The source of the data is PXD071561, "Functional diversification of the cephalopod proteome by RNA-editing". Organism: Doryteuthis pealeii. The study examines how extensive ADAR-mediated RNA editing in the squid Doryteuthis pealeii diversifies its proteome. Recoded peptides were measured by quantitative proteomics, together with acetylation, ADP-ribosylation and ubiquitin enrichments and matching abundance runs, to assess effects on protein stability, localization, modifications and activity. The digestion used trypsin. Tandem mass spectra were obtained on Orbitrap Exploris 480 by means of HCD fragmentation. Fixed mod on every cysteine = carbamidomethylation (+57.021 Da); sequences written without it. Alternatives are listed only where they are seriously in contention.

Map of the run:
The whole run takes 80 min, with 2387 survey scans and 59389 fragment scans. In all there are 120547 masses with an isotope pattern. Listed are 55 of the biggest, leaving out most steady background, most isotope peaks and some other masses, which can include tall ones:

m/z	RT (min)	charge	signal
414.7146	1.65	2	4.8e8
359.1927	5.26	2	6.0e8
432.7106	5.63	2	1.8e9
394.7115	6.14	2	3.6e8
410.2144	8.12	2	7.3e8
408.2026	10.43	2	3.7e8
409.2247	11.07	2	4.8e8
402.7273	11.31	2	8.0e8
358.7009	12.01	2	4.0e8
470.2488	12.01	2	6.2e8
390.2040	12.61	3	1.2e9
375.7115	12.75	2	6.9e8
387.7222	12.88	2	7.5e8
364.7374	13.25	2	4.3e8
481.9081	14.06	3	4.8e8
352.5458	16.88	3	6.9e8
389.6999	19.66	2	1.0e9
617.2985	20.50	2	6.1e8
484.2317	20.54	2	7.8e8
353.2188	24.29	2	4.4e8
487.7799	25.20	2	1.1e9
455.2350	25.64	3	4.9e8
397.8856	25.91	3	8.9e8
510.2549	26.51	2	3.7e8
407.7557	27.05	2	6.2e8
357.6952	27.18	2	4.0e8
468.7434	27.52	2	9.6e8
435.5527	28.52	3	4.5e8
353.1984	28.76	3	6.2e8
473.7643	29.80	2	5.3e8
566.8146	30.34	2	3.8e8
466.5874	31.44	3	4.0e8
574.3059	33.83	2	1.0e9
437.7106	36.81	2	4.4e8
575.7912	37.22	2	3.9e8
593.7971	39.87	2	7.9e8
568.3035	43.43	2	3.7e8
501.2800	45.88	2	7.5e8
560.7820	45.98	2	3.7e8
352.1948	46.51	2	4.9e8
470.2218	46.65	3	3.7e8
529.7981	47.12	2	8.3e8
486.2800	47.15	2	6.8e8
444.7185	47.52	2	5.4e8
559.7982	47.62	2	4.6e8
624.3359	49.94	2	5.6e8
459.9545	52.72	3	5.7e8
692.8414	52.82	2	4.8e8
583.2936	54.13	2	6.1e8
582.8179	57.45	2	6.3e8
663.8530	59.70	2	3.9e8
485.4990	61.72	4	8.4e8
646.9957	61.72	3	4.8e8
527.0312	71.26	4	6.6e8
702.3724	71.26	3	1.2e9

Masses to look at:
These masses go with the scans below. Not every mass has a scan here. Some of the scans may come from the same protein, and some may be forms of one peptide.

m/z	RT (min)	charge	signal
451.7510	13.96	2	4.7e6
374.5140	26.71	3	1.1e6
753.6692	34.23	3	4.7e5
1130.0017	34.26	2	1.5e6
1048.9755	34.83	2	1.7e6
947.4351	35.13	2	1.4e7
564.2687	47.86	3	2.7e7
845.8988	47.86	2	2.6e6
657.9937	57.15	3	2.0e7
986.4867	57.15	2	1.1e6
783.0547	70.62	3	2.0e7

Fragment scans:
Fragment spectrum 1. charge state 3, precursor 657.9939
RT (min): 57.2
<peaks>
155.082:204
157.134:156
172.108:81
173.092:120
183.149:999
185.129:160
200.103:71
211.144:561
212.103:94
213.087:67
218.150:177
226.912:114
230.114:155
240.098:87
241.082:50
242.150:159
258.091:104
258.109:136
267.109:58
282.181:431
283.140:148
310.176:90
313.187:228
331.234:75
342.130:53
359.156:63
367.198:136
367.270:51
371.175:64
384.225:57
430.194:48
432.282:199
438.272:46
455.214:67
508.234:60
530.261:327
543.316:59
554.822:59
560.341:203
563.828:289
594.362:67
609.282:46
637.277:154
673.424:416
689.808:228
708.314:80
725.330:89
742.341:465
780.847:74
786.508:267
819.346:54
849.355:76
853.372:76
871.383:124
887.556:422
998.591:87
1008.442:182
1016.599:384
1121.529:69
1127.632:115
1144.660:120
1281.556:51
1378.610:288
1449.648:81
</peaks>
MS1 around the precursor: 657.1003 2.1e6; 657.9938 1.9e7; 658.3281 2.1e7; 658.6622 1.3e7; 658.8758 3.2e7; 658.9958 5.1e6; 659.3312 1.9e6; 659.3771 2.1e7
Peak identities: [(183.149, "a2"), (211.144, "b2"), (742.341, "y6"), (282.181, "b3"), (530.261, "y4"), (1378.610, "y11"), (313.187, "int(ALQ)"), (689.808, "y11++"), (1008.442, "y8"), (185.129, "int(LA)"), (242.150, "int(LQ)"), (157.134, "int(LA-CO)"), (637.277, "int(PCLHE)"), (367.198, "y3"), (871.383, "y7"), (258.091, "int(PC)"), (310.176, "y2"), (725.330, "y12++"), (172.108, "int(QA-CO)"), (1449.648, "y12"), (853.372, "y7-H2O"), (780.847, "y13-NH3++"), (200.103, "int(QA)"), (1121.529, "y9"), (594.362, "b6"), (213.087, "int(PD)"), (371.175, "int(PCL)"), (508.234, "int(PCLH)"), (267.109, "int(HE)"), (384.225, "int(ALQA)"), (342.130, "int(EPD)"), (1281.556, "y10")]
Rank 1: PLALQAPCLHEPDYGYK
Est. probability: 99%
Other contenders: none close

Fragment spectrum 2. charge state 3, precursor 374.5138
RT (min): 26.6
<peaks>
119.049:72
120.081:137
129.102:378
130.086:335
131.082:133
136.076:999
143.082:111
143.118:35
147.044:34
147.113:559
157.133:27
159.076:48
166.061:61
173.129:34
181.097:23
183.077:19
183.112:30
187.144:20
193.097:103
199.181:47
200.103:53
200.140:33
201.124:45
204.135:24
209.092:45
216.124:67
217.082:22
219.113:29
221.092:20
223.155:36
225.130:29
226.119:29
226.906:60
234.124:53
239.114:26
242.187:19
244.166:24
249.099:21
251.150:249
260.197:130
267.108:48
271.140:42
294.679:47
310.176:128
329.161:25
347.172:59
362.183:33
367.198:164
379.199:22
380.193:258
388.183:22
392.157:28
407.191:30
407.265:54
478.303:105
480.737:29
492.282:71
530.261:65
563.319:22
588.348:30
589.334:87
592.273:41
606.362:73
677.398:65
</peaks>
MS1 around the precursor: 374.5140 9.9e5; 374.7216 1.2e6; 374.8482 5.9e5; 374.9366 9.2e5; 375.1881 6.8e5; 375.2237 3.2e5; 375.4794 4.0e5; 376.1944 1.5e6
Compared with scan 1, the neutral mass is about 850.44 Da lighter. Recurring here: scan 1's y2, y3 and y4.
Peak identities: [(136.076, "immonium Y"), (147.113, "y1"), (129.102, "y1-H2O"), (130.086, "y1-NH3"), (380.193, "b3"), (251.150, "b2"), (367.198, "y3"), (310.176, "y2"), (193.097, "int(YG-CO)"), (530.261, "y4"), (267.108, "int(HE)"), (592.273, "b5"), (223.155, "a2"), (362.183, "b3-H2O"), (239.114, "int(HE-CO)"), (249.099, "int(HE-H2O)"), (221.092, "int(YG)")]
Rank 1: LHEPDYGYK
Est. probability: 99%
Other contenders: none close

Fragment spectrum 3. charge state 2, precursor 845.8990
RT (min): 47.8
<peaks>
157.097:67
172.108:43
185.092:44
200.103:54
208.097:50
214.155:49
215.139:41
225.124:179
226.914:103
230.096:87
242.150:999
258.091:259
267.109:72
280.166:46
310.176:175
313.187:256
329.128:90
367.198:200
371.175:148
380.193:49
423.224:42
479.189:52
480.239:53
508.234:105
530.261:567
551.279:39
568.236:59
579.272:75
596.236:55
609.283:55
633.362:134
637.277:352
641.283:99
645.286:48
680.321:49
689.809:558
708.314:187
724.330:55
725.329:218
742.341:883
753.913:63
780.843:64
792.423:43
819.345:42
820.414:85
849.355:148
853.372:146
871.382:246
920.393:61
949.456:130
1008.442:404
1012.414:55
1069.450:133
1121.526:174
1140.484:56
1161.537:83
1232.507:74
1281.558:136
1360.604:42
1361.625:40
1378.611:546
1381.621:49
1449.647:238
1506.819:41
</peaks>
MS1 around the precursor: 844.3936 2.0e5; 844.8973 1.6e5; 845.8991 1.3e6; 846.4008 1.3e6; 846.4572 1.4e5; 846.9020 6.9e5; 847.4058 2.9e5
Compared with scan 1, the neutral mass is about 281.18 Da lighter. Recurring here: that scan's y7, y8, y9, y10, y11, y11++, y12 and y12++. Moved by the same mass: scan 1's b6 to 313.187 (b3 here).
Peak identities: [(242.150, "b2"), (742.341, "y6"), (530.261, "y4"), (689.809, "y11++"), (1378.611, "y11"), (1008.442, "y8"), (637.277, "int(PCLHE)"), (258.091, "int(PC)"), (313.187, "b3"), (871.382, "y7"), (1449.647, "y12"), (725.329, "y12++"), (367.198, "y3"), (225.124, "b2-NH3"), (310.176, "y2"), (1121.526, "y9"), (371.175, "int(PCL)"), (853.372, "y7-H2O"), (1281.558, "y10"), (949.456, "b8"), (508.234, "int(PCLH)"), (641.283, "y10++"), (329.128, "int(APC)"), (230.096, "int(PC-CO)"), (820.414, "b7"), (1161.537, "b10"), (267.109, "int(HE)"), (780.843, "y13-NH3++"), (724.330, "y6-H2O"), (596.236, "int(PDYGY)"), (200.103, "int(QA)"), (479.189, "int(HEPD)"), (214.155, "a2"), (1381.621, "b12"), (380.193, "int(LHE)"), (645.286, "y5"), (792.423, "a7"), (172.108, "int(QA-CO)"), (1360.604, "y11-H2O")]
Rank 1: LQAPCLHEPDYGYK
Est. probability: 99%
Other contenders: none close

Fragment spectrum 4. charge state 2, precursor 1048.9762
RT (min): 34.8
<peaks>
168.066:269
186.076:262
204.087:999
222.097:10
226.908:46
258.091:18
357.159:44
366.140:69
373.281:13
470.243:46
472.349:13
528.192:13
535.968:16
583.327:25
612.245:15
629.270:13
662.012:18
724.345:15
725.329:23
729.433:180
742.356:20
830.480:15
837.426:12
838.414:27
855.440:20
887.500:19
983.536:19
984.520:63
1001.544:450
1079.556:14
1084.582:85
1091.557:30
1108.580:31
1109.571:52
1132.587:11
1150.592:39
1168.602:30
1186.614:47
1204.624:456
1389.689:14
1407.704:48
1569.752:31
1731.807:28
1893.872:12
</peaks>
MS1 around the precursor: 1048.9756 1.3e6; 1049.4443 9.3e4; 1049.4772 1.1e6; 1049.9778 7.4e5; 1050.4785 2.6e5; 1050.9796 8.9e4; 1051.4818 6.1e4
Peak identities: [(204.087, "HexNAc oxonium"), (1204.624, "Y1"), (1001.544, "Y0"), (168.066, "HexNAc-2H2O oxonium"), (186.076, "HexNAc-H2O oxonium"), (729.433, "y6"), (366.140, "HexHexNAc oxonium"), (1407.704, "Y2"), (470.243, "int(PCVL)"), (357.159, "int(PCV)"), (1569.752, "Y3"), (1731.807, "Y4"), (838.414, "b8-NH3"), (583.327, "int(PCVLL)"), (725.329, "b7-NH3"), (855.440, "b8"), (742.356, "b7"), (887.500, "y8"), (258.091, "int(PC)"), (724.345, "b7-H2O"), (612.245, "b6-NH3"), (830.480, "y7"), (629.270, "b6"), (373.281, "y3"), (472.349, "y4"), (528.192, "Hex2HexNAc oxonium"), (1893.872, "Y5"), (837.426, "b8-H2O")]
Rank 1: N(HexNAc3Hex3)GTPCVLLK
Est. probability: 90%
Other contenders: none close

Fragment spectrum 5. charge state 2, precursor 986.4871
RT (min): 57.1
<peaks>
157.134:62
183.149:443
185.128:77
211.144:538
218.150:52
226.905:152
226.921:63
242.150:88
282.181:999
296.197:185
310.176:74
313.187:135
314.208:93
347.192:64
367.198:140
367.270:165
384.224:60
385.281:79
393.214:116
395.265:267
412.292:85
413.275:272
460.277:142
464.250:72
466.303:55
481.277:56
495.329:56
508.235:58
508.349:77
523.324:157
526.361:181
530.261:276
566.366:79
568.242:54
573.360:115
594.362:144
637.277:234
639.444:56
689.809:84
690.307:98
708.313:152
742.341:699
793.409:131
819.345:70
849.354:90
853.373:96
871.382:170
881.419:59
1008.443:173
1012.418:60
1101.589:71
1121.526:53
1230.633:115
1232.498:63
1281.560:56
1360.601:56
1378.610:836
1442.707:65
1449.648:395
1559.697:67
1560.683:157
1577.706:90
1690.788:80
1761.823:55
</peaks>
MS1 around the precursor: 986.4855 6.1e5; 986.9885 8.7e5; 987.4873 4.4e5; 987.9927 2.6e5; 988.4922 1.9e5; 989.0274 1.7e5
The same neutral mass as scan 1, at another charge and at about the same time. The peaks in common include scan 1's y6, y7, y8, y9, y10, y11, y11++ and y12.
Peak identities: [(282.181, "b3"), (1378.610, "y11"), (742.341, "y6"), (211.144, "b2"), (183.149, "a2"), (1449.648, "y12"), (530.261, "y4"), (395.265, "b4"), (637.277, "int(PCLHE)"), (1008.443, "y8"), (871.382, "y7"), (367.270, "a4"), (523.324, "b5"), (1560.683, "y13-NH3"), (594.362, "b6"), (367.198, "y3"), (313.187, "int(ALQ)"), (1230.633, "b11"), (690.307, "y11++ isotope"), (853.373, "y7-H2O"), (1577.706, "y13"), (242.150, "int(LQ)"), (689.809, "y11++"), (1690.788, "y14"), (566.366, "a6"), (185.128, "int(LA)"), (310.176, "y2"), (1101.589, "b10"), (1559.697, "y13-H2O"), (1442.707, "b13"), (157.134, "int(LA-CO)"), (384.224, "int(ALQA)"), (881.419, "y15++"), (508.235, "int(PCLH)"), (1360.601, "y11-H2O"), (1281.560, "y10"), (495.329, "a5"), (1761.823, "y15"), (1121.526, "y9")]
Rank 1: PLALQAPCLHEPDYGYK
Est. probability: 99%
Other contenders: none close

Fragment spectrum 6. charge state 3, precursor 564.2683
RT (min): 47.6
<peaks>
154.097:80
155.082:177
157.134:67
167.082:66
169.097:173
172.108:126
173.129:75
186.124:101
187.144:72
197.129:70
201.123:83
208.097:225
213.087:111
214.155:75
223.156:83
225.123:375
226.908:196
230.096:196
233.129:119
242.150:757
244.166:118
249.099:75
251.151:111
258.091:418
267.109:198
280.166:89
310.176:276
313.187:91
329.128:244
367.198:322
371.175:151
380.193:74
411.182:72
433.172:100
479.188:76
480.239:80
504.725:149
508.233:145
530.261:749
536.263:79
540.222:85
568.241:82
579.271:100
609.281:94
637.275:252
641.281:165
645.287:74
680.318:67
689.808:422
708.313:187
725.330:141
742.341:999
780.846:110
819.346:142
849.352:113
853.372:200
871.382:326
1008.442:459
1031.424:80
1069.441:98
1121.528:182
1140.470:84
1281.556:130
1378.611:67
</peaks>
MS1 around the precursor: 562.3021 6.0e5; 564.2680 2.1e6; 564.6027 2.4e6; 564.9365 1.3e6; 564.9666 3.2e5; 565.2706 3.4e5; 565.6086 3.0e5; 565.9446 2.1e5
The same neutral mass as scan 3, at another charge and at about the same time. Recurring here: scan 3's y7, y8, y9, y10, y10++, y11, y11++ and y12++.
Peak identities: [(742.341, "y6"), (242.150, "b2"), (530.261, "y4"), (1008.442, "y8"), (689.808, "y11++"), (258.091, "int(PC)"), (225.123, "b2-NH3"), (871.382, "y7"), (367.198, "y3"), (310.176, "y2"), (637.275, "int(PCLHE)"), (329.128, "int(APC)"), (853.372, "y7-H2O"), (267.109, "int(HE)"), (230.096, "int(PC-CO)"), (1121.528, "y9"), (169.097, "int(AP)"), (641.281, "y10++"), (371.175, "int(PCL)"), (504.725, "y8++"), (508.233, "int(PCLH)"), (725.330, "y12++"), (1281.556, "y10"), (213.087, "int(PD)"), (251.151, "int(LH)"), (780.846, "y13-NH3++"), (433.172, "int(PDYG)"), (313.187, "b3"), (540.222, "int(CLHE)"), (223.156, "int(LH-CO)"), (479.188, "int(HEPD)"), (214.155, "a2"), (249.099, "int(HE-H2O)"), (380.193, "int(LHE)"), (645.287, "y5"), (411.182, "int(CLH)"), (1378.611, "y11")]
Rank 1: LQAPCLHEPDYGYK
Est. probability: 99%
Other contenders: none close

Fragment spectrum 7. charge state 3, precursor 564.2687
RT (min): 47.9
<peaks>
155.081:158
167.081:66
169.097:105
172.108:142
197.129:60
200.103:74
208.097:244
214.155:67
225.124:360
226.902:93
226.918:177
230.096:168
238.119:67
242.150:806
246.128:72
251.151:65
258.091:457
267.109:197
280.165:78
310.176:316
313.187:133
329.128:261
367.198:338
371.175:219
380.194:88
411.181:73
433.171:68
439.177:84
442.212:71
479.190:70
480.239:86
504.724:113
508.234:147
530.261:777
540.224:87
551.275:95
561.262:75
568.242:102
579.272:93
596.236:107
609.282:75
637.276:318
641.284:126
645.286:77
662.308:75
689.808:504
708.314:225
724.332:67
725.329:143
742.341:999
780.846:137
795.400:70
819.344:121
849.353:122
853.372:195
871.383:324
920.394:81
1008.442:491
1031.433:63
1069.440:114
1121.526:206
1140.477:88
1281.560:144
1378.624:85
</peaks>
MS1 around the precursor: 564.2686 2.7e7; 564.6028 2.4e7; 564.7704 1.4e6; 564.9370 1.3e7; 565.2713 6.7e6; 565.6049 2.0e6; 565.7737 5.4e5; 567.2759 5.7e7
Same neutral mass as scan 3, in a different charge state and at about the same time. The peaks in common include that scan's y6, y7, y8, y9, y10, y10++, y11++ and y12++.
Peak identities: [(742.341, "y6"), (242.150, "b2"), (530.261, "y4"), (689.808, "y11++"), (1008.442, "y8"), (258.091, "int(PC)"), (225.124, "b2-NH3"), (367.198, "y3"), (871.383, "y7"), (637.276, "int(PCLHE)"), (310.176, "y2"), (329.128, "int(APC)"), (371.175, "int(PCL)"), (1121.526, "y9"), (267.109, "int(HE)"), (853.372, "y7-H2O"), (230.096, "int(PC-CO)"), (508.234, "int(PCLH)"), (1281.560, "y10"), (725.329, "y12++"), (172.108, "int(QA-CO)"), (780.846, "y13-NH3++"), (313.187, "b3"), (641.284, "y10++"), (504.724, "y8++"), (596.236, "int(PDYGY)"), (169.097, "int(AP)"), (380.194, "int(LHE)"), (540.224, "int(CLHE)"), (645.286, "y5"), (561.262, "y9++"), (200.103, "int(QA)"), (411.181, "int(CLH)"), (442.212, "int(APCL)"), (479.190, "int(HEPD)"), (433.171, "int(PDYG)"), (724.332, "y6-H2O"), (214.155, "a2"), (251.151, "int(LH)")]
Rank 1: LQAPCLHEPDYGYK
Est. probability: 99%
Other contenders: none close

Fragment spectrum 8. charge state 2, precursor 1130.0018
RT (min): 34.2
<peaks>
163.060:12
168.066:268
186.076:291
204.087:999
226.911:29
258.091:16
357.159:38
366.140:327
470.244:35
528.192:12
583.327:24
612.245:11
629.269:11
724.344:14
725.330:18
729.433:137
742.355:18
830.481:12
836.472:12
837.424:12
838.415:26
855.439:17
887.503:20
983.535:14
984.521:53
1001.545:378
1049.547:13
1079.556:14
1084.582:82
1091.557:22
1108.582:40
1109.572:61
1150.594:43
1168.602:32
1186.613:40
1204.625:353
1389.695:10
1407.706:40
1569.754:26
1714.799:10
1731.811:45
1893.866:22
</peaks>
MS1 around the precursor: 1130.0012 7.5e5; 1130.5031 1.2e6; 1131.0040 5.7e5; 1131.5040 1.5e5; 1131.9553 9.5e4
Peak identities: [(204.087, "HexNAc oxonium"), (1001.545, "Y0"), (1204.625, "Y1"), (366.140, "HexHexNAc oxonium"), (186.076, "HexNAc-H2O oxonium"), (168.066, "HexNAc-2H2O oxonium"), (729.433, "y6"), (1731.811, "Y4"), (1407.706, "Y2"), (357.159, "int(PCV)"), (470.244, "int(PCVL)"), (838.415, "b8-NH3"), (1569.754, "Y3"), (583.327, "int(PCVLL)"), (1893.866, "Y5"), (887.503, "y8"), (725.330, "b7-NH3"), (742.355, "b7"), (855.439, "b8"), (258.091, "int(PC)"), (724.344, "b7-H2O"), (528.192, "Hex2HexNAc oxonium"), (837.424, "b8-H2O"), (830.481, "y7"), (612.245, "b6-NH3"), (629.269, "b6")]
Rank 1: N(HexNAc3Hex4)GTPCVLLK
Est. probability: 90%
Other contenders: none close

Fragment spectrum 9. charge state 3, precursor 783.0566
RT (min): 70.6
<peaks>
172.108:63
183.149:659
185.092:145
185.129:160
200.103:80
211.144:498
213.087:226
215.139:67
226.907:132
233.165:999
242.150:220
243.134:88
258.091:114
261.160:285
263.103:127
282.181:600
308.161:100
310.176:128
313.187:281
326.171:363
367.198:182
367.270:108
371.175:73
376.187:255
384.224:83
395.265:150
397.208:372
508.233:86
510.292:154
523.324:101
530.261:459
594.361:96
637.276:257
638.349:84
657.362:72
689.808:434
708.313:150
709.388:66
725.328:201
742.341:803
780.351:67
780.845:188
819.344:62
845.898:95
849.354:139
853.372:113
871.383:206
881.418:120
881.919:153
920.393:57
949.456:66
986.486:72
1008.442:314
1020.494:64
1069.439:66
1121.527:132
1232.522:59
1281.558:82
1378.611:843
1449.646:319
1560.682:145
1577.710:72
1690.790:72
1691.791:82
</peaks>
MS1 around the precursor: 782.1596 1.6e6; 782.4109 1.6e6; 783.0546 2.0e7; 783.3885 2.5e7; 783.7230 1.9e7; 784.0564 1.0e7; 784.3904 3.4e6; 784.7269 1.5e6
Relative to scan 1, this peptide measures about 375.19 Da heavier. The peaks in common include scan 1's y7, y8, y9, y10, y11, y11++, y12 and y12++. Moved by the same mass: that scan's b3 to 657.362 (b6 here).
Peak identities: [(233.165, "a2"), (1378.611, "y11"), (742.341, "y6"), (183.149, "int(PL-CO)"), (282.181, "int(PLA)"), (211.144, "int(PL)"), (530.261, "y4"), (689.808, "y11++"), (397.208, "int(DPLA)"), (326.171, "int(DPL)"), (1449.646, "y12"), (1008.442, "y8"), (261.160, "b2"), (313.187, "int(ALQ)"), (637.276, "int(PCLHE)"), (376.187, "b3"), (213.087, "int(DP)"), (242.150, "int(LQ)"), (871.383, "y7"), (725.328, "y12++"), (780.845, "y13-NH3++"), (367.198, "y3"), (185.129, "int(LA)"), (881.919, "y15++ isotope"), (395.265, "int(PLAL)"), (1560.682, "y13-NH3"), (185.092, "int(DP-CO)"), (1121.527, "y9"), (310.176, "y2"), (263.103, "int(FD)"), (881.418, "y15++"), (258.091, "int(PC)"), (853.372, "y7-H2O"), (523.324, "int(PLALQ)"), (594.361, "int(PLALQA)"), (845.898, "y14++"), (508.233, "int(PCLH)"), (384.224, "int(ALQA)"), (1691.791, "y14 isotope"), (1281.558, "y10"), (200.103, "int(QA)"), (371.175, "int(PCL)"), (657.362, "b6"), (986.486, "y17++"), (1577.710, "y13"), (1690.790, "y14"), (780.351, "y13-H2O++"), (172.108, "int(QA-CO)")]
Rank 1: LFDPLALQAPCLHEPDYGYK
Est. probability: 99%
Other contenders: none close

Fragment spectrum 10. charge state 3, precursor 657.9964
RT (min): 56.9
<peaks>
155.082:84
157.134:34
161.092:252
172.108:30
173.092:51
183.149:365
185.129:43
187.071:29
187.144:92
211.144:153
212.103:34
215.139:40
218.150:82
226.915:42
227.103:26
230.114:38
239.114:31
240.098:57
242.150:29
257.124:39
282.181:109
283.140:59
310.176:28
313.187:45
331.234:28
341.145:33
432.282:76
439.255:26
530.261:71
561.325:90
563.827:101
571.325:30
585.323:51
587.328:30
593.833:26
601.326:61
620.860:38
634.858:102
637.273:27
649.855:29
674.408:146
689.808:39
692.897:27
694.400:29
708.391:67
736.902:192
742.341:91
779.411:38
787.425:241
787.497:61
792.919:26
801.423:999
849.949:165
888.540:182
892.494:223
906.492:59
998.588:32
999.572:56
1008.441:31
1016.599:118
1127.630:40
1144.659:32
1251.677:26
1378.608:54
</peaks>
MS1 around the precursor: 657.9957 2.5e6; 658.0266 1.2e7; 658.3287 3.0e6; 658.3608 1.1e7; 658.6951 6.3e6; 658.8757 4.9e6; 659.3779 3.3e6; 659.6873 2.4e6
The same precursor as scan 1 and at about the same time. The peaks in common include scan 1's b2, b3, y2, y4, y6, y8, y11 and y11++.
Peak identities: [(183.149, "a2"), (211.144, "b2"), (282.181, "b3"), (742.341, "y6"), (530.261, "y4"), (1378.608, "y11"), (689.808, "y11++"), (1008.441, "y8"), (310.176, "y2")]
Rank 1: PLALQAPCLHEPDYGYK
Est. probability: 60%
Other contenders: none close

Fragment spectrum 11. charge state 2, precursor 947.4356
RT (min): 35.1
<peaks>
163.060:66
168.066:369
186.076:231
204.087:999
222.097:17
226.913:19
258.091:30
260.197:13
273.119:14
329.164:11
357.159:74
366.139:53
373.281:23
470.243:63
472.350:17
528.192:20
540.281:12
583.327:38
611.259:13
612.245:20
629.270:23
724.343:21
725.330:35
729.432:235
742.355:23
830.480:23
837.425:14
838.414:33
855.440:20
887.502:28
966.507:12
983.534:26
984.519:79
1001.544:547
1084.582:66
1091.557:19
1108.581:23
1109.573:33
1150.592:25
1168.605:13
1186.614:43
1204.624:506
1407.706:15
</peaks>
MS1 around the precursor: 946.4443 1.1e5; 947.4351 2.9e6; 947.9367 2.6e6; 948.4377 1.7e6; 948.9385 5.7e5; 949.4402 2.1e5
Peak identities: [(204.087, "HexNAc oxonium"), (1001.544, "Y0"), (1204.624, "Y1"), (168.066, "HexNAc-2H2O oxonium"), (729.432, "y6"), (186.076, "HexNAc-H2O oxonium"), (357.159, "int(PCV)"), (470.243, "int(PCVL)"), (366.139, "HexHexNAc oxonium"), (583.327, "int(PCVLL)"), (725.330, "b7-NH3"), (838.414, "b8-NH3"), (258.091, "int(PC)"), (887.502, "y8"), (373.281, "y3"), (629.270, "b6"), (830.480, "y7"), (742.355, "b7"), (724.343, "b7-H2O"), (612.245, "b6-NH3"), (855.440, "b8"), (528.192, "Hex2HexNAc oxonium"), (472.350, "y4"), (1407.706, "Y2"), (837.425, "b8-H2O"), (273.119, "b3"), (260.197, "y2"), (611.259, "b6-H2O")]
Rank 1: N(HexNAc2Hex3)GTPCVLLK
Est. probability: 90%
Other contenders: none close

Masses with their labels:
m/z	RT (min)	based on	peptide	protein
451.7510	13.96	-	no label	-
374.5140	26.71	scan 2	LHEPDYGYK	Na+/K+ ATPase beta subunit (A4LAB0)
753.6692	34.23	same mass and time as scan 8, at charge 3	N(HexNAc3Hex4)GTPCVLLK	Na+/K+ ATPase beta subunit (A4LAB0)
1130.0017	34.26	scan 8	N(HexNAc3Hex4)GTPCVLLK	Na+/K+ ATPase beta subunit (A4LAB0)
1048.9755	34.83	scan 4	N(HexNAc3Hex3)GTPCVLLK	Na+/K+ ATPase beta subunit (A4LAB0)
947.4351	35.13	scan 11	N(HexNAc2Hex3)GTPCVLLK	Na+/K+ ATPase beta subunit (A4LAB0)
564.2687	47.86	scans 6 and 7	LQAPCLHEPDYGYK	Na+/K+ ATPase beta subunit (A4LAB0)
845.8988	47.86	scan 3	LQAPCLHEPDYGYK	Na+/K+ ATPase beta subunit (A4LAB0)
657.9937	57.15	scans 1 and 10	PLALQAPCLHEPDYGYK	Na+/K+ ATPase beta subunit (A4LAB0)
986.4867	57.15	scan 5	PLALQAPCLHEPDYGYK	Na+/K+ ATPase beta subunit (A4LAB0)
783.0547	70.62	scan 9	LFDPLALQAPCLHEPDYGYK	Na+/K+ ATPase beta subunit (A4LAB0)

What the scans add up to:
- Scans 1, 2, 3, 4, 5, 6, 7, 8, 9 and 11: 5 peptides of Na+/K+ ATPase beta subunit (A4LAB0, Doryteuthis pealeii). These scans cover residues 157-185 of its 301 residues. Scan 10 may belong here too.